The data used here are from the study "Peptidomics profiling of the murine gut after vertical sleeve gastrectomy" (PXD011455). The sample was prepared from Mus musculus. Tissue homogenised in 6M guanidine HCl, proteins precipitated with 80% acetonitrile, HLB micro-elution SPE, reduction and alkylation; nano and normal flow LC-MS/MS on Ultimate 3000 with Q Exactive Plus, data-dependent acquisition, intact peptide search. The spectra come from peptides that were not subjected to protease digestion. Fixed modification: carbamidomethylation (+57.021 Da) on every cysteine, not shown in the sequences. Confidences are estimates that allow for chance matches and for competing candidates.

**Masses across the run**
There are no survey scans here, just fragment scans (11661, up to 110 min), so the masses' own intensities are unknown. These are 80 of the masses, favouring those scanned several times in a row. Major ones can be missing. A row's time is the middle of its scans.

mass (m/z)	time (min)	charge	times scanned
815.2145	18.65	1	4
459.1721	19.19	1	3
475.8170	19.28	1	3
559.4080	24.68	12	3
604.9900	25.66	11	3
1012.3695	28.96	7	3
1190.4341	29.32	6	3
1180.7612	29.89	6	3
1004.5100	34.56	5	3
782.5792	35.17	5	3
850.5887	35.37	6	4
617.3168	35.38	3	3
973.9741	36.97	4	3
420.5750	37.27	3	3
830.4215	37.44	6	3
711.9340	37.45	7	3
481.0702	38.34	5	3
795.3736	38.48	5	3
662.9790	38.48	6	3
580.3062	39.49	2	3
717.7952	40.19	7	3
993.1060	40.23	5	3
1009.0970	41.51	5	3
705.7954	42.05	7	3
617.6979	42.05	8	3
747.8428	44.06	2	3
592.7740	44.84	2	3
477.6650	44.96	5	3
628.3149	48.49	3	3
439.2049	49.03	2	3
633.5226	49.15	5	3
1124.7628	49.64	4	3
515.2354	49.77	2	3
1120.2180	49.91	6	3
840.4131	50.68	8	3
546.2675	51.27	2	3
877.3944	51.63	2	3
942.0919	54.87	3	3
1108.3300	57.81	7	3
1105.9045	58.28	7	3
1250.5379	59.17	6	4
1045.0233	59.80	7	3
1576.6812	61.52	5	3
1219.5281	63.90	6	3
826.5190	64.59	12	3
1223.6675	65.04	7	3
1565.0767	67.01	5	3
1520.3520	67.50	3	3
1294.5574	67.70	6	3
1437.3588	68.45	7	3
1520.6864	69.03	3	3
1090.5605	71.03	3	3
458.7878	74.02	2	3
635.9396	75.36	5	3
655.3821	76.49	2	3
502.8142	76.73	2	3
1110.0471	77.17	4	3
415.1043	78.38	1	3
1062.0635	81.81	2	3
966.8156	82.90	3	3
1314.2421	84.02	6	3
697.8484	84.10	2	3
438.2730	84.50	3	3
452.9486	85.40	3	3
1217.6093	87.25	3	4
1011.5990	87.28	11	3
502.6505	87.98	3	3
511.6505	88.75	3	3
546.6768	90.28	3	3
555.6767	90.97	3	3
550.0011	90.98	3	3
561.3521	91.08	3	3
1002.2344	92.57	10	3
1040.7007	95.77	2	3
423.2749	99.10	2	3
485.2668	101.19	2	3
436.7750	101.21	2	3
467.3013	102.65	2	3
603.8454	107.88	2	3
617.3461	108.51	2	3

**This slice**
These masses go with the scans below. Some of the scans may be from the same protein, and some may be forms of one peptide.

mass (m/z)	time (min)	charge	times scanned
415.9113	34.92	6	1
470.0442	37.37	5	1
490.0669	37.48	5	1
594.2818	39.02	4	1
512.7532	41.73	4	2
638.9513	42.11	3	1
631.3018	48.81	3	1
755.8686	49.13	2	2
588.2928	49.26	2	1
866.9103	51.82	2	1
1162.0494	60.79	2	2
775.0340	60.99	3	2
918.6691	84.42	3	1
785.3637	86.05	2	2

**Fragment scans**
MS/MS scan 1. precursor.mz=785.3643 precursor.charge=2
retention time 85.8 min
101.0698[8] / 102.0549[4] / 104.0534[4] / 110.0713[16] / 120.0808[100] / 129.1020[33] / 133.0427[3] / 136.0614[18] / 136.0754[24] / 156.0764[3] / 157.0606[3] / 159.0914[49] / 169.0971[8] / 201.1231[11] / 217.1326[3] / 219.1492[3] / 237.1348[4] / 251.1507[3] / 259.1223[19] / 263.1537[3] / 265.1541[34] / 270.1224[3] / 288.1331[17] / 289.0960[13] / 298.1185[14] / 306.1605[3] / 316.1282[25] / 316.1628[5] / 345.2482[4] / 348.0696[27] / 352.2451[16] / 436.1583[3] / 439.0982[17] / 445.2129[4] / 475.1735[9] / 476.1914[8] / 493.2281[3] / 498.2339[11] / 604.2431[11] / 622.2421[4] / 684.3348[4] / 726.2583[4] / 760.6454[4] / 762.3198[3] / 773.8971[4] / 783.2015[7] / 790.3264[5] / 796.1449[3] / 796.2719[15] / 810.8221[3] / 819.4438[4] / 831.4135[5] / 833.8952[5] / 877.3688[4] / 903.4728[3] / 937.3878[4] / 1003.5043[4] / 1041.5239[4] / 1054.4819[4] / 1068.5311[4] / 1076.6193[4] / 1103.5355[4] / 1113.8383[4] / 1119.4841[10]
First choice: EWISPAFCQWFV
Probability correct: 99%
Matched peaks:
m/z 101.0698: Imm-Q
m/z 102.0549: a1+
m/z 120.0808: Imm-F
m/z 133.0427: Imm-C(cam)
m/z 159.0914: Imm-W
m/z 169.0971: internal PA
m/z 201.1231: internal IS
m/z 265.1541: y2+
m/z 288.1331: a2+
m/z 289.0960: internal CQ
m/z 298.1185: b2-H2O+
m/z 316.1282: b2+
m/z 316.1628: internal PAF
m/z 475.1735: internal CQW
m/z 498.2339: b4-H2O+
m/z 622.2421: internal FCQW
m/z 684.3348: b6+
m/z 1054.4819: y8+
m/z 1119.4841: b9+

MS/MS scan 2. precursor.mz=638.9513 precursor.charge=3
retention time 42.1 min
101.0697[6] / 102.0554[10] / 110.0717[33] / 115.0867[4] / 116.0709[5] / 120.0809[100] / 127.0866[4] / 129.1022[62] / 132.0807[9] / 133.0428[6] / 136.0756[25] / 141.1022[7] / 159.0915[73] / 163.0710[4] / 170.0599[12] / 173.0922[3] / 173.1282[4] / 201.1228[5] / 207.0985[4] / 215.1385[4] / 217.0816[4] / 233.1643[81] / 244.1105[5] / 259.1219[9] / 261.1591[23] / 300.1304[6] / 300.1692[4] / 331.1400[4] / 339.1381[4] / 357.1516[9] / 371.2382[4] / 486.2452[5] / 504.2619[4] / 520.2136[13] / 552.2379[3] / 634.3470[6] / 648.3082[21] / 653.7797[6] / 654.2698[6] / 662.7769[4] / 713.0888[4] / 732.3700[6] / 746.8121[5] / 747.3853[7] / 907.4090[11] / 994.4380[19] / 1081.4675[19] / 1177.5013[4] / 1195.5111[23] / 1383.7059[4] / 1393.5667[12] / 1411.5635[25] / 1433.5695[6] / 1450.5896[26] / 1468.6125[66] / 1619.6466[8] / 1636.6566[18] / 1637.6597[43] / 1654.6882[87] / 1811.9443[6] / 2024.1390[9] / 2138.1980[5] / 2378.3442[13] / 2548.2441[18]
First choice: FLWGSENSSCVKYGHSG
Probability correct: 99%
Matched peaks:
m/z 102.0554: Imm-E
m/z 110.0717: Imm-H
m/z 120.0809: Imm-F
m/z 133.0428: Imm-C(cam)
m/z 136.0756: Imm-Y
m/z 159.0915: Imm-W
m/z 163.0710: y2+
m/z 217.0816: internal SE
m/z 233.1643: a2+
m/z 261.1591: b2+
m/z 300.1304: y3+
m/z 300.1692: internal LW
m/z 331.1400: internal WGS
m/z 339.1381: y4-H2O+
m/z 357.1516: y4+
m/z 486.2452: b4-H2O+
m/z 504.2619: b4+
m/z 520.2136: y5+
m/z 552.2379: y15+++
m/z 648.3082: y6+
m/z 653.7797: y12-H2O++
m/z 654.2698: y12-NH3++
m/z 662.7769: y12++
m/z 747.3853: y7+
m/z 907.4090: y8+
m/z 994.4380: y9+
m/z 1081.4675: y10+
m/z 1177.5013: y11-H2O+
m/z 1195.5111: y11+
m/z 1393.5667: y13-H2O+
m/z 1450.5896: y14-H2O+
m/z 1468.6125: y14+
m/z 1636.6566: y15-H2O+
m/z 1637.6597: y15-NH3+
m/z 1654.6882: y15+

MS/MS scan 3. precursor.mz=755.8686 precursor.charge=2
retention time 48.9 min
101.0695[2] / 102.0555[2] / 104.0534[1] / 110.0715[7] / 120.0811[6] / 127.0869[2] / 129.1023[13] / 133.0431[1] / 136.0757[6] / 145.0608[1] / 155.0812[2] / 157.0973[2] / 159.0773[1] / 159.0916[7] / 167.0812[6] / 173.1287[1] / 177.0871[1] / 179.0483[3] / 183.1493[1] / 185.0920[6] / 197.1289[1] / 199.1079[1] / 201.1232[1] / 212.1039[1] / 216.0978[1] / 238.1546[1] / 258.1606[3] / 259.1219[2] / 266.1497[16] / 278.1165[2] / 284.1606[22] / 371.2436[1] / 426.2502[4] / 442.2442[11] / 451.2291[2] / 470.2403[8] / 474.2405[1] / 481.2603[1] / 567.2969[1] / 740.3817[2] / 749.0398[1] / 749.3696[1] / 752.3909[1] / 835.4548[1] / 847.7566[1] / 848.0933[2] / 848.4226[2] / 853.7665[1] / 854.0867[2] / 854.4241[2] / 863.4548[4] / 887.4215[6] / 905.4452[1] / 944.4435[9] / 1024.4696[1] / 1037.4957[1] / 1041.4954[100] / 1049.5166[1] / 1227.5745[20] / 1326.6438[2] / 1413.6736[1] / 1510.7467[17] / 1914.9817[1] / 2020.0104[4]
First choice: PSVWPGPCRPVVC
Probability correct: 99%
Matched peaks:
m/z 127.0869: internal PG-CO
m/z 133.0431: Imm-C(cam)
m/z 155.0812: internal PG
m/z 157.0973: a2+
m/z 159.0916: Imm-W
m/z 167.0812: b2-H2O+
m/z 179.0483: y1+
m/z 185.0920: b2+
m/z 197.1289: internal PV
m/z 266.1497: b3-H2O+
m/z 278.1165: y2+
m/z 284.1606: b3+
m/z 442.2442: a4+
m/z 470.2403: b4+
m/z 474.2405: y4+
m/z 567.2969: b5+
m/z 887.4215: y7+
m/z 944.4435: y8+
m/z 1024.4696: y9-NH3+
m/z 1037.4957: b9+
m/z 1041.4954: y9+
m/z 1227.5745: y10+
m/z 1326.6438: y11+
m/z 1413.6736: y12+

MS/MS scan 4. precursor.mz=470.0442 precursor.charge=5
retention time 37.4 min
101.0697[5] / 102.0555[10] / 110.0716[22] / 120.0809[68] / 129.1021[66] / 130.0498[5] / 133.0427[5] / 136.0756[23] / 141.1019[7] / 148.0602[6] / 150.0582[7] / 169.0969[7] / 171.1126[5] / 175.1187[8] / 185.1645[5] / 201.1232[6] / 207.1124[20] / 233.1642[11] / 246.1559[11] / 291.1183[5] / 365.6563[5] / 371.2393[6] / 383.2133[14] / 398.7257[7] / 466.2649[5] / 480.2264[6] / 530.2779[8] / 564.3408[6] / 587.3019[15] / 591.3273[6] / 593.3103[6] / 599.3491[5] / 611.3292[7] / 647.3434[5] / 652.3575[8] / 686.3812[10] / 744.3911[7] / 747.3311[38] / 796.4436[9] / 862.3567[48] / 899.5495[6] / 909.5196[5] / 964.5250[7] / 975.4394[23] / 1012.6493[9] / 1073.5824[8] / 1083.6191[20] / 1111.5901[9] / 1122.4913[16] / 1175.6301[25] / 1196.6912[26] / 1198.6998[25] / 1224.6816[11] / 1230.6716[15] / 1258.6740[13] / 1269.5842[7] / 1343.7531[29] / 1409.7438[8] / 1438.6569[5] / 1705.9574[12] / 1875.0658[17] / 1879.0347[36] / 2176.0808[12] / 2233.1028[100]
First choice: IGKDRPNKPAFFIDCGFHAR
Probability correct: 99%
Matched peaks:
m/z 110.0716: Imm-H
m/z 120.0809: Imm-F
m/z 133.0427: Imm-C(cam)
m/z 141.1019: b3-H2O++
m/z 169.0969: internal PA
m/z 171.1126: b2+
m/z 175.1187: y1+
m/z 246.1559: y2+
m/z 365.6563: y6-NH3++
m/z 383.2133: y3+
m/z 530.2779: y4+
m/z 587.3019: y5+
m/z 686.3812: b12++
m/z 747.3311: y6+
m/z 862.3567: y7+
m/z 909.5196: b8+
m/z 975.4394: y8+
m/z 1196.6912: a11+
m/z 1224.6816: b11+
m/z 1269.5842: y10+
m/z 2176.0808: y18+
m/z 2233.1028: y19+

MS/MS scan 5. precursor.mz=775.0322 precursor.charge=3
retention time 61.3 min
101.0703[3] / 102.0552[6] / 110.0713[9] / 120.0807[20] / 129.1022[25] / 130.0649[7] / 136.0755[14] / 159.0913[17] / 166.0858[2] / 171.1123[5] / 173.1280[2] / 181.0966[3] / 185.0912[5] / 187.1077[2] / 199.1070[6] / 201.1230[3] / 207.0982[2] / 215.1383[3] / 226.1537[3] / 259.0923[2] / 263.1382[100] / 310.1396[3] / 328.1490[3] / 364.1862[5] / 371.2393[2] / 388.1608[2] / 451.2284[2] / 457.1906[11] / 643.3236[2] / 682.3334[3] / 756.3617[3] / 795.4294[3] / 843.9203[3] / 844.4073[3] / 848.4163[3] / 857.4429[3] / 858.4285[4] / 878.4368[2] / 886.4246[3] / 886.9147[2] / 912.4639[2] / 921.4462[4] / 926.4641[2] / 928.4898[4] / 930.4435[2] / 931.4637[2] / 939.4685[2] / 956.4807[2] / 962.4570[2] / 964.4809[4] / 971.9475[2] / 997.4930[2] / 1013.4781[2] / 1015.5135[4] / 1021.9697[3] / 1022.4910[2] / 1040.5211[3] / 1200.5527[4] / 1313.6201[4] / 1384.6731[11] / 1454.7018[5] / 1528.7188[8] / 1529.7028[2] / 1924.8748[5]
First choice: PTEEPKLGSTCLASGWGSTTPF
Probability correct: 99%
Matched peaks:
m/z 102.0552: Imm-E
m/z 120.0807: Imm-F
m/z 159.0913: Imm-W
m/z 166.0858: y1+
m/z 171.1123: a2+
m/z 181.0966: b2-H2O+
m/z 199.1070: b2+
m/z 226.1537: internal PK
m/z 259.0923: internal EE
m/z 263.1382: y2+
m/z 310.1396: b3-H2O+
m/z 328.1490: b3+
m/z 364.1862: y3+
m/z 388.1608: internal SGWG
m/z 457.1906: b4+
m/z 682.3334: b6+
m/z 795.4294: b7+
m/z 886.4246: b17++
m/z 939.4685: b9+
m/z 971.9475: b19-NH3++
m/z 1021.9697: b20-H2O++
m/z 1040.5211: b10+
m/z 1200.5527: b11+
m/z 1384.6731: b13+
m/z 1528.7188: b15+

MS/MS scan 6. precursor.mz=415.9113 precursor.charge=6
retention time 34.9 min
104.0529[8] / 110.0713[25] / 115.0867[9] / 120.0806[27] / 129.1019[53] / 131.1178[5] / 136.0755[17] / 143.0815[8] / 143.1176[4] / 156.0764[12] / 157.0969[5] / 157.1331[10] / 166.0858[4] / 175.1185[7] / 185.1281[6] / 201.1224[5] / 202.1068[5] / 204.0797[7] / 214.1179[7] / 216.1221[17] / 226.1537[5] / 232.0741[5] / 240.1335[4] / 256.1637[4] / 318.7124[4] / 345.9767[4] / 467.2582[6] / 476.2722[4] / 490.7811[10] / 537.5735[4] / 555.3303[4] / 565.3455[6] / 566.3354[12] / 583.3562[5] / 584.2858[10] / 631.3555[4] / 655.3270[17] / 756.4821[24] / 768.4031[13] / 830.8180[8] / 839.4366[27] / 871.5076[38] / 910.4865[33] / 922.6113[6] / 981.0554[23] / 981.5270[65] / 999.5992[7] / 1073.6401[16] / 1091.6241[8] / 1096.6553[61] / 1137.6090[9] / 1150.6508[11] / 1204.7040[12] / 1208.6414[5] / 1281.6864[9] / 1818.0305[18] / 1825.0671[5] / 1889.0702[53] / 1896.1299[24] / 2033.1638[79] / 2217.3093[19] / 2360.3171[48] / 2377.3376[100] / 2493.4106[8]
First choice: LCAIHAKRVTIMPKDIQLARR
Probability correct: 99%
Matched peaks:
m/z 104.0529: Imm-M
m/z 110.0713: Imm-H
m/z 157.1331: internal AI-CO
m/z 175.1185: y1+
m/z 185.1281: internal AI
m/z 201.1224: internal VT
m/z 204.0797: internal CA-CO
m/z 226.1537: internal PK
m/z 232.0741: internal CA
m/z 467.2582: b8-NH3++
m/z 566.3354: y14+++
m/z 756.4821: y6+
m/z 871.5076: y7+
m/z 999.5992: y8+
m/z 1073.6401: y18++
m/z 1096.6553: y9+
m/z 1150.6508: b10+
m/z 1896.1299: y16+
m/z 2217.3093: y19+
m/z 2360.3171: y20-NH3+
m/z 2377.3376: y20+

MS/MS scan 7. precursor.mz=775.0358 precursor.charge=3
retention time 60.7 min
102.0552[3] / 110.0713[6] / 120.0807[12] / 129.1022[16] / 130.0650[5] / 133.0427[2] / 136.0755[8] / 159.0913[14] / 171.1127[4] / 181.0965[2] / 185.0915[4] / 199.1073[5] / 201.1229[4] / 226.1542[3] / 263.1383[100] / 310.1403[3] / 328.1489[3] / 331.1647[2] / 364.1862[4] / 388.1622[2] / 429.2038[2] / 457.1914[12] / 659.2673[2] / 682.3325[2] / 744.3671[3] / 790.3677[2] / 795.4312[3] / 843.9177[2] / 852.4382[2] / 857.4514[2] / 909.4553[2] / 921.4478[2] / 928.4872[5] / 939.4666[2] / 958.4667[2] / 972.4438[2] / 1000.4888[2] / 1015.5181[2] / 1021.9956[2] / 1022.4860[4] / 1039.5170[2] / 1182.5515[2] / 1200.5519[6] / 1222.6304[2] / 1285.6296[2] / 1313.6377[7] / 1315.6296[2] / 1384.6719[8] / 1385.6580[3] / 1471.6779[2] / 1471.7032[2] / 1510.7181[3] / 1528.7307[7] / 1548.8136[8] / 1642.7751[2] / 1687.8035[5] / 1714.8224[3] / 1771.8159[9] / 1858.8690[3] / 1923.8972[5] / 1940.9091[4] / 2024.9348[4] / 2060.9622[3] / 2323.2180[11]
Same precursor as scan 5. Recurring here: scan 5's b6+, b7+, b9+, b11+, b13+, b15+, y2+ and y3+.
First choice: PTEEPKLGSTCLASGWGSTTPF
Probability correct: 99%
Matched peaks:
m/z 102.0552: Imm-E
m/z 120.0807: Imm-F
m/z 133.0427: Imm-C(cam)
m/z 159.0913: Imm-W
m/z 171.1127: a2+
m/z 181.0965: b2-H2O+
m/z 199.1073: b2+
m/z 226.1542: internal PK
m/z 263.1383: y2+
m/z 310.1403: b3-H2O+
m/z 328.1489: b3+
m/z 364.1862: y3+
m/z 388.1622: internal SGWG
m/z 457.1914: b4+
m/z 682.3325: b6+
m/z 795.4312: b7+
m/z 852.4382: b8+
m/z 939.4666: b9+
m/z 1182.5515: b11-H2O+
m/z 1200.5519: b11+
m/z 1313.6377: b12+
m/z 1384.6719: b13+
m/z 1471.7032: b14+
m/z 1510.7181: b15-H2O+
m/z 1528.7307: b15+
m/z 1714.8224: b16+
m/z 1771.8159: b17+
m/z 1858.8690: b18+
m/z 2060.9622: b20+

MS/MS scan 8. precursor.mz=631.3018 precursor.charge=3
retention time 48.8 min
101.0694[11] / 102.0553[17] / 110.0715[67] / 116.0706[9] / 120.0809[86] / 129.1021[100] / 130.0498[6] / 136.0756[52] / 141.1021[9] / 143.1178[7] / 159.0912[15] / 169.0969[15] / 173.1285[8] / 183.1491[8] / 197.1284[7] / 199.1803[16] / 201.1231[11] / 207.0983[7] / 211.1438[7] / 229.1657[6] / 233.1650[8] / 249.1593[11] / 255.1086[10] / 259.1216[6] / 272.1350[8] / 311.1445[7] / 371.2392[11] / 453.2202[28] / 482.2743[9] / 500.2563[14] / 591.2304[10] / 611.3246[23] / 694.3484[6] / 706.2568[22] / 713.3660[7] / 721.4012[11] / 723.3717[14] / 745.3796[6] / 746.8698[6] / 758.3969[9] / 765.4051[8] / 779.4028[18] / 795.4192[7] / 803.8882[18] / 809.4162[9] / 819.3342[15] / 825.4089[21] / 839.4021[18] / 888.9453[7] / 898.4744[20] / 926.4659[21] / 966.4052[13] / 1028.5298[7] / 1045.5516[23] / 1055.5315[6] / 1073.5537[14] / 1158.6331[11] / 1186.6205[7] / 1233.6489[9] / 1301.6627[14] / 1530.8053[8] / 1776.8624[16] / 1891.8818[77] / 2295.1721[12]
First choice: DRPNKPAFFIDCGFHA
Probability correct: 99%
Matched peaks:
m/z 110.0715: Imm-H
m/z 120.0809: Imm-F
m/z 255.1086: b2-NH3+
m/z 272.1350: b2+
m/z 591.2304: y5+
m/z 611.3246: b5+
m/z 706.2568: y6+
m/z 779.4028: b7+
m/z 819.3342: y7+
m/z 888.9453: y15++
m/z 926.4659: b8+
m/z 966.4052: y8+
m/z 1045.5516: a9+
m/z 1055.5315: b9-H2O+
m/z 1073.5537: b9+
m/z 1158.6331: a10+
m/z 1186.6205: b10+
m/z 1301.6627: b11+
m/z 1776.8624: y15+
m/z 1891.8818: precursor+

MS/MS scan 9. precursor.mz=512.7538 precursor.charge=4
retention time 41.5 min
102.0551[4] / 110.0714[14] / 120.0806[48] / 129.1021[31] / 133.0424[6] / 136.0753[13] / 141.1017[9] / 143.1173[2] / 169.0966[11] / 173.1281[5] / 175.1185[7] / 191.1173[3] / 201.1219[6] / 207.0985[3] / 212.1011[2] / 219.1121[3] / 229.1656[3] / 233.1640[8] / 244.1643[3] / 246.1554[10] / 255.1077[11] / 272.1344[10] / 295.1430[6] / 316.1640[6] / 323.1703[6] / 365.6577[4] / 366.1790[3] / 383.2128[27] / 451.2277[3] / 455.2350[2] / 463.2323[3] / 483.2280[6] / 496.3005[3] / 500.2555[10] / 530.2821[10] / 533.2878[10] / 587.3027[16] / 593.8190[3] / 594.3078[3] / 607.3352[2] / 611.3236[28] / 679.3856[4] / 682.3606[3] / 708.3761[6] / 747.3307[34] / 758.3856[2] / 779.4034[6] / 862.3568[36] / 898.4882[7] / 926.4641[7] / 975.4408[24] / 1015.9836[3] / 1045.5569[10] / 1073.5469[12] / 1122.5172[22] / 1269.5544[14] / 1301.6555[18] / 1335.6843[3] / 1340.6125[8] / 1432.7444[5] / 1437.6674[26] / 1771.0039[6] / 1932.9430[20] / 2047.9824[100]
Against scan 8, the neutral mass is about 156.10 Da heavier. Recurring here: scan 8's b2+, b5+, b9+ and b11+. Moved by the same mass: that scan's y5+ to 747.3307 (y6+ here), y6+ to 862.3568 (y7+ here), y7+ to 975.4408 (y8+ here), y8+ to 1122.5172 (y9+ here), y15+ to 1932.9430 (y16+ here).
First choice: DRPNKPAFFIDCGFHAR
Probability correct: 99%
Matched peaks:
m/z 110.0714: Imm-H
m/z 120.0806: Imm-F
m/z 133.0424: Imm-C(cam)
m/z 141.1017: internal PA-CO
m/z 169.0966: internal PA
m/z 175.1185: y1+
m/z 191.1173: internal AF-CO
m/z 212.1011: internal PN
m/z 219.1121: internal AF
m/z 246.1554: y2+
m/z 255.1077: b2-NH3+
m/z 272.1344: b2+
m/z 295.1430: internal FF
m/z 316.1640: internal PAF
m/z 365.6577: y6-NH3++
m/z 366.1790: internal AFF
m/z 383.2128: y3+
m/z 455.2350: b8-NH3++
m/z 463.2323: internal PAFF
m/z 483.2280: b4+
m/z 530.2821: y4+
m/z 587.3027: y5+
m/z 593.8190: b10++
m/z 611.3236: b5+
m/z 708.3761: b6+
m/z 747.3307: y6+
m/z 862.3568: y7+
m/z 975.4408: y8+
m/z 1045.5569: a9+
m/z 1073.5469: b9+
m/z 1122.5172: y9+
m/z 1301.6555: b11+
m/z 1340.6125: y11+
m/z 1437.6674: y12+
m/z 1932.9430: y16+
m/z 2047.9824: precursor+

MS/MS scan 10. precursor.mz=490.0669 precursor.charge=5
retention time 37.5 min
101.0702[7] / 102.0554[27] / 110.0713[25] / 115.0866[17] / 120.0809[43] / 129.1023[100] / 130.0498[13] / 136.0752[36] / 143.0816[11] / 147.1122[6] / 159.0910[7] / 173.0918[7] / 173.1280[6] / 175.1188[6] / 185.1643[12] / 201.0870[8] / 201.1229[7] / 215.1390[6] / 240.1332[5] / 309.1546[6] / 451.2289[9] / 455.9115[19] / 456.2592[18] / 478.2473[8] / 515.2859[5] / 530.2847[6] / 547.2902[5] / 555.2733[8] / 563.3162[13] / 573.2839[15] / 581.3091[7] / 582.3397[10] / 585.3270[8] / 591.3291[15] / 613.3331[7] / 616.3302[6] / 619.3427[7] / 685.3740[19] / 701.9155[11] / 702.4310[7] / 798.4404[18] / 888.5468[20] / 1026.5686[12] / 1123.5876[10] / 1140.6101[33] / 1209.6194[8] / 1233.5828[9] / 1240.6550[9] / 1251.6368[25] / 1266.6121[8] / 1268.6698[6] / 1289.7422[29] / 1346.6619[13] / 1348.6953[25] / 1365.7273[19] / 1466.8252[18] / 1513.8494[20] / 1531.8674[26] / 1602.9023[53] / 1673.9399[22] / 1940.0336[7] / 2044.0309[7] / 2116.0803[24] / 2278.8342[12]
First choice: [Acetyl]-SEKSVEAAAELSAKDLKEKKDK
Probability correct: 90%
Matched peaks:
m/z 102.0554: a1+
m/z 129.1023: y1-H2O+
m/z 130.0498: b1+
m/z 147.1122: y1+
m/z 555.2733: b5-H2O+
m/z 573.2839: b5+
m/z 701.9155: y12++
m/z 888.5468: y7+
m/z 1289.7422: y11+
m/z 1513.8494: y13-H2O+
m/z 1531.8674: y13+
m/z 1602.9023: y14+
m/z 1673.9399: y15+

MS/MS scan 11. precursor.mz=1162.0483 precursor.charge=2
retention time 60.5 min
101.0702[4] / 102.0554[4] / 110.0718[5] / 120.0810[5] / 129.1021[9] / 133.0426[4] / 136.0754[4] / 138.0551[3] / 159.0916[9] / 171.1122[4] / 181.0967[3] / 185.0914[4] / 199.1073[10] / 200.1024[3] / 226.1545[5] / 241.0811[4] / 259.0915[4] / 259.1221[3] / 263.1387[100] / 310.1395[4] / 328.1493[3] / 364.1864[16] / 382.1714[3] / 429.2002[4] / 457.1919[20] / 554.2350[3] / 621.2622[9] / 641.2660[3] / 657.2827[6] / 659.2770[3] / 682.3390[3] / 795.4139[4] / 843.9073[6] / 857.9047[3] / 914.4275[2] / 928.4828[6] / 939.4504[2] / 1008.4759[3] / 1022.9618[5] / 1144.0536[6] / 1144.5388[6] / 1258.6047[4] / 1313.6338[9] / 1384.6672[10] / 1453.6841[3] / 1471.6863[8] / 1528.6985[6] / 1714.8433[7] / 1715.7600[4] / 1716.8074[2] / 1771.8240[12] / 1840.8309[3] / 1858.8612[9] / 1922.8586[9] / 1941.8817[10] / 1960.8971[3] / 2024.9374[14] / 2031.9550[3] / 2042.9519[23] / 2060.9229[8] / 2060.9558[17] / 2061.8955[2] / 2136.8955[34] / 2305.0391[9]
The same neutral mass as scan 7, at another charge and at about the same time. Recurring here: scan 7's b12+, b13+, b14+, b17+, b18+, b20+, y2+ and y3+.
First choice: PTEEPKLGSTCLASGWGSTTPF
Probability correct: 99%
Matched peaks:
m/z 102.0554: Imm-E
m/z 120.0810: Imm-F
m/z 133.0426: Imm-C(cam)
m/z 159.0916: Imm-W
m/z 171.1122: a2+
m/z 181.0967: b2-H2O+
m/z 199.1073: b2+
m/z 226.1545: internal PK
m/z 241.0811: internal EE-H2O
m/z 259.0915: internal EE
m/z 263.1387: y2+
m/z 310.1395: b3-H2O+
m/z 328.1493: b3+
m/z 364.1864: y3+
m/z 429.2002: a4+
m/z 457.1919: b4+
m/z 682.3390: b6+
m/z 795.4139: b7+
m/z 857.9047: b16++
m/z 1313.6338: b12+
m/z 1384.6672: b13+
m/z 1453.6841: b14-H2O+
m/z 1471.6863: b14+
m/z 1771.8240: b17+
m/z 1840.8309: b18-H2O+
m/z 1858.8612: b18+
m/z 1941.8817: b19-H2O+
m/z 2042.9519: b20-H2O+
m/z 2060.9558: b20+

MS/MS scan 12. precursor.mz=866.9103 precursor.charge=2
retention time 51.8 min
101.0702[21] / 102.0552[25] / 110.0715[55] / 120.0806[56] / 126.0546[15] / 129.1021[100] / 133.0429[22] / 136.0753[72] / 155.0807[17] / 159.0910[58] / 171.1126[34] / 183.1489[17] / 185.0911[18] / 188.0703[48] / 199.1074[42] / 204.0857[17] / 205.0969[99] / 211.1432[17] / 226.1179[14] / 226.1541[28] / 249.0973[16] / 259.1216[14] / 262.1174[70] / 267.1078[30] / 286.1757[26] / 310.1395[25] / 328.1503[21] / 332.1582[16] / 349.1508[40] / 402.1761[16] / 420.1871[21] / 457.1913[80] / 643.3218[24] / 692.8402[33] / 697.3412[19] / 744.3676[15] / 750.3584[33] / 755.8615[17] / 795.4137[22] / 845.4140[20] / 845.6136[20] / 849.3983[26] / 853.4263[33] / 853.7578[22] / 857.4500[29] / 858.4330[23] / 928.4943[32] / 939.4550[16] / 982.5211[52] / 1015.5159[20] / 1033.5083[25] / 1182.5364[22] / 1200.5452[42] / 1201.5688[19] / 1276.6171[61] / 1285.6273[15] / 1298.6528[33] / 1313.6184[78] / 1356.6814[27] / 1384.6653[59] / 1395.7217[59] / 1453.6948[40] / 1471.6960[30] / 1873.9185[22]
Against scan 5, this peptide measures about 590.27 Da lighter. Shared peaks include scan 5's b2+, b3+, b4+, b7+, b11+ and b13+.
First choice: PTEEPKLGSTCLASGW
Probability correct: 99%
Matched peaks:
m/z 102.0552: Imm-E
m/z 133.0429: Imm-C(cam)
m/z 159.0910: Imm-W
m/z 171.1126: a2+
m/z 199.1074: b2+
m/z 205.0969: y1+
m/z 226.1541: internal PK
m/z 262.1174: y2+
m/z 310.1395: b3-H2O+
m/z 328.1503: b3+
m/z 349.1508: y3+
m/z 402.1761: y4-H2O+
m/z 420.1871: y4+
m/z 457.1913: b4+
m/z 692.8402: b13++
m/z 755.8615: b15-H2O++
m/z 795.4137: b7+
m/z 1182.5364: b11-H2O+
m/z 1200.5452: b11+
m/z 1276.6171: y12+
m/z 1313.6184: b12+
m/z 1356.6814: a13+
m/z 1384.6653: b13+
m/z 1453.6948: b14-H2O+
m/z 1471.6960: b14+

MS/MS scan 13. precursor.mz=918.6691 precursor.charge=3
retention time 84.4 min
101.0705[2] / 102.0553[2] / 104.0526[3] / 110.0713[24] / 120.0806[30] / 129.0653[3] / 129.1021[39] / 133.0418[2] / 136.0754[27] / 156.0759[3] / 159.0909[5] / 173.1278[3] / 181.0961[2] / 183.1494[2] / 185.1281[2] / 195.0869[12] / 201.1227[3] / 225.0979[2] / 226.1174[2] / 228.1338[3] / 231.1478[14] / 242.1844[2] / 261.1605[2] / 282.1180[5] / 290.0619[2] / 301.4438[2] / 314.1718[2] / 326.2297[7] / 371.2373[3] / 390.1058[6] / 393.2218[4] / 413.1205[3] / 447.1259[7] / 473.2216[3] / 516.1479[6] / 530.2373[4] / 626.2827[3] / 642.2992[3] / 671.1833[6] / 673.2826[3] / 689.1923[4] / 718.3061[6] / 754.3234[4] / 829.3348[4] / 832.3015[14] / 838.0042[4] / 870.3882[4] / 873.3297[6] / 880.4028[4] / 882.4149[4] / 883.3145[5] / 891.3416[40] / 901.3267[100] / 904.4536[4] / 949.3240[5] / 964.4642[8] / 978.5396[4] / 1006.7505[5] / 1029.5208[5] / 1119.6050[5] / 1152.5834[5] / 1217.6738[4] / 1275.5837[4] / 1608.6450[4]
First choice: unknown

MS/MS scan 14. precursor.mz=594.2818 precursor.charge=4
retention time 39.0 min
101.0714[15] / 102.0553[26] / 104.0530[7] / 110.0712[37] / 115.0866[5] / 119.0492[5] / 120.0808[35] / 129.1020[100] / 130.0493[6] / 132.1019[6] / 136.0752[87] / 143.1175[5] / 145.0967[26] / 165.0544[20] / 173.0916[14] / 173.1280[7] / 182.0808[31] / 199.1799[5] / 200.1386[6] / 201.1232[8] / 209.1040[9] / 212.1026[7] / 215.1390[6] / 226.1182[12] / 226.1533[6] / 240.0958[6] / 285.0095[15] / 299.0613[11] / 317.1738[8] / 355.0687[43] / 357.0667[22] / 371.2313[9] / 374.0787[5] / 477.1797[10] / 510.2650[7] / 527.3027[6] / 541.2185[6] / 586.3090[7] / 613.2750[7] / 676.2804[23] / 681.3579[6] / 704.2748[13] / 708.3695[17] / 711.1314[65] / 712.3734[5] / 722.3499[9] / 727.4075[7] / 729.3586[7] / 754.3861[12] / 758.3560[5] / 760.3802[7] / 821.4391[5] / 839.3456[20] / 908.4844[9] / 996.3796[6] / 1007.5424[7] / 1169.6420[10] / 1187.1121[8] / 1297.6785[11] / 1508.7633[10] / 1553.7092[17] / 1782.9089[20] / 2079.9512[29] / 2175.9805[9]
First choice: TAAHCYYEENKVSLGKNNLY
Probability correct: 99%
Matched peaks:
m/z 102.0553: Imm-E
m/z 110.0712: Imm-H
m/z 136.0752: Imm-Y
m/z 145.0967: a2+
m/z 173.0916: b2+
m/z 182.0808: y1+
m/z 226.1182: b3-H2O+
m/z 541.2185: b5+
m/z 676.2804: a6+
m/z 681.3579: y12-NH3++
m/z 704.2748: b6+
m/z 708.3695: y6+
m/z 754.3861: y13++
m/z 758.3560: y19+++
m/z 821.4391: y7+
m/z 908.4844: y8+
m/z 996.3796: b8+
m/z 1007.5424: y9+
m/z 2079.9512: b18+
m/z 2175.9805: b19-NH3+

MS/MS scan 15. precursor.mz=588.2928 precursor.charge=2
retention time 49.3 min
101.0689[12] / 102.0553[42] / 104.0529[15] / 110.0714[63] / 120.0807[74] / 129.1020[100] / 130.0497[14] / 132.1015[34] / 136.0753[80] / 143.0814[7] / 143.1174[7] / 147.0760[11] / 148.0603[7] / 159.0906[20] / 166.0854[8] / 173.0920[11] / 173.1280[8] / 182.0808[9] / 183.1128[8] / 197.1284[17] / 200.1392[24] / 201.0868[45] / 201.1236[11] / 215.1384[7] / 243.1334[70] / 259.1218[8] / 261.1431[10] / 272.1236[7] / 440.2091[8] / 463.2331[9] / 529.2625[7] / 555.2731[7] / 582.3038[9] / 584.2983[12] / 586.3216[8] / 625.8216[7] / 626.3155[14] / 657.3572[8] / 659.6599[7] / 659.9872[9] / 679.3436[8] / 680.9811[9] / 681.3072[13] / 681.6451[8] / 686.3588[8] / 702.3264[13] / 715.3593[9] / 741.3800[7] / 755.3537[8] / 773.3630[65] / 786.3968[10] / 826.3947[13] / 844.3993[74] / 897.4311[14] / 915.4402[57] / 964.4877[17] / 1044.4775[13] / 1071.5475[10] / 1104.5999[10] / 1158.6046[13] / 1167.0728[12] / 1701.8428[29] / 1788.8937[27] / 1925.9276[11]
First choice: [Acetyl]-SEKSVEAAAEL
Probability correct: 99%
Matched peaks:
m/z 102.0553: a1+
m/z 130.0497: b1+
m/z 132.1015: y1+
m/z 243.1334: y2-H2O+
m/z 261.1431: y2+
m/z 272.1236: internal EAA
m/z 555.2731: b5-H2O+
m/z 702.3264: b6+
m/z 755.3537: b7-H2O+
m/z 773.3630: b7+
m/z 826.3947: b8-H2O+
m/z 844.3993: b8+
m/z 897.4311: b9-H2O+
m/z 915.4402: b9+
m/z 1044.4775: b10+

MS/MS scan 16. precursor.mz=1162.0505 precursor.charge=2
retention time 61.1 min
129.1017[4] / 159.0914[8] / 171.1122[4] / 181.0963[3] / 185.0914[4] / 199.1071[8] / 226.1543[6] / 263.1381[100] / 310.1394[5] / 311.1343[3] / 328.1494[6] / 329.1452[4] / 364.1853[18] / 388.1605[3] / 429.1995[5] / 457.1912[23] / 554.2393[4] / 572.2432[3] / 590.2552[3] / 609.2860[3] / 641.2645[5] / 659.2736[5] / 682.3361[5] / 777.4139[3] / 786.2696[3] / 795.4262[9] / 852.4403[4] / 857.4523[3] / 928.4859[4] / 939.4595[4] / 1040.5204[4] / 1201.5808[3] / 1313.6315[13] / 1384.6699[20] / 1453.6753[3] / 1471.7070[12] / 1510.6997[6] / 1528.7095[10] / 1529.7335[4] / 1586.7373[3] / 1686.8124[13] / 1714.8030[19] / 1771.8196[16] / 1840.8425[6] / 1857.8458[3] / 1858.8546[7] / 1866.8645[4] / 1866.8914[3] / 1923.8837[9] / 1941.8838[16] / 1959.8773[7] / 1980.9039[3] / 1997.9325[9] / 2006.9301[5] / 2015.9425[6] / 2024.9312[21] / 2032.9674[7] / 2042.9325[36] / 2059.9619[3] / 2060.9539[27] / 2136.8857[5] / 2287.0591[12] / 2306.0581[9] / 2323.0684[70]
The same neutral mass as scan 7, in a different charge state and at about the same time. Shared peaks include scan 7's b14+, b15+, b16+, b17+, b18+, b20+, y2+ and y3+.
First choice: PTEEPKLGSTCLASGWGSTTPF
Probability correct: 99%
Matched peaks:
m/z 159.0914: Imm-W
m/z 171.1122: a2+
m/z 181.0963: b2-H2O+
m/z 199.1071: b2+
m/z 226.1543: internal PK
m/z 263.1381: y2+
m/z 310.1394: b3-H2O+
m/z 328.1494: b3+
m/z 364.1853: y3+
m/z 388.1605: internal SGWG
m/z 457.1912: b4+
m/z 554.2393: b5+
m/z 609.2860: y6+
m/z 682.3361: b6+
m/z 777.4139: b7-H2O+
m/z 795.4262: b7+
m/z 852.4403: b8+
m/z 1040.5204: b10+
m/z 1313.6315: b12+
m/z 1384.6699: b13+
m/z 1453.6753: b14-H2O+
m/z 1471.7070: b14+
m/z 1510.6997: b15-H2O+
m/z 1528.7095: b15+
m/z 1686.8124: a16+
m/z 1714.8030: b16+
m/z 1771.8196: b17+
m/z 1840.8425: b18-H2O+
m/z 1858.8546: b18+
m/z 1866.8914: y18+
m/z 1941.8838: b19-H2O+
m/z 1959.8773: b19+
m/z 2042.9325: b20-H2O+
m/z 2060.9539: b20+
m/z 2323.0684: precursor+

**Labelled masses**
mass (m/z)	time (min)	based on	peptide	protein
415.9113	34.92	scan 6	LCAIHAKRVTIMPKDIQLARR	H3-3a (or a close relative)
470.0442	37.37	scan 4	IGKDRPNKPAFFIDCGFHAR	Cpb1
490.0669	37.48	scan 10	[Acetyl]-SEKSVEAAAELSAKDLKEKKDK	Ptms
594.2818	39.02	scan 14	TAAHCYYEENKVSLGKNNLY	Klk1b9
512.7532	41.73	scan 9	DRPNKPAFFIDCGFHAR	Cpb1
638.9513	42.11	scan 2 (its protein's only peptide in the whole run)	FLWGSENSSCVKYGHSG	Dcpp2 (rests on one peptide)
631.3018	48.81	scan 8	DRPNKPAFFIDCGFHA	Cpb1
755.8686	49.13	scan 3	PSVWPGPCRPVVC	Sprr2a1
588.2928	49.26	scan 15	[Acetyl]-SEKSVEAAAEL	Ptms
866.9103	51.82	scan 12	PTEEPKLGSTCLASGW	Klk1b9 (or a close relative)
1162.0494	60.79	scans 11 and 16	PTEEPKLGSTCLASGWGSTTPF	Klk1b9
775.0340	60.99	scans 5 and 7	PTEEPKLGSTCLASGWGSTTPF	Klk1b9
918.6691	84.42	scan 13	unassigned	-
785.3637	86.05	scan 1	EWISPAFCQWFV	Cpb1

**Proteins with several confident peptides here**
- Scans 1, 4, 8 and 9: 4 peptides of Carboxypeptidase B (Cpb1, B2RS76). These scans cover residues 157-188 of its 415 residues.
- Scans 5, 7, 11, 12, 14 and 16: 3 peptides of Kallikrein 1-related peptidase b9 (Klk1b9, P15949). These scans cover residues 62-81 and 142-163 of its 261 residues. 1 of the peptides could also come from a close relative.
- Scans 10 and 15: 2 peptides of Parathymosin (Ptms, Q9D0J8). These scans cover residues 2-23 of its 101 residues.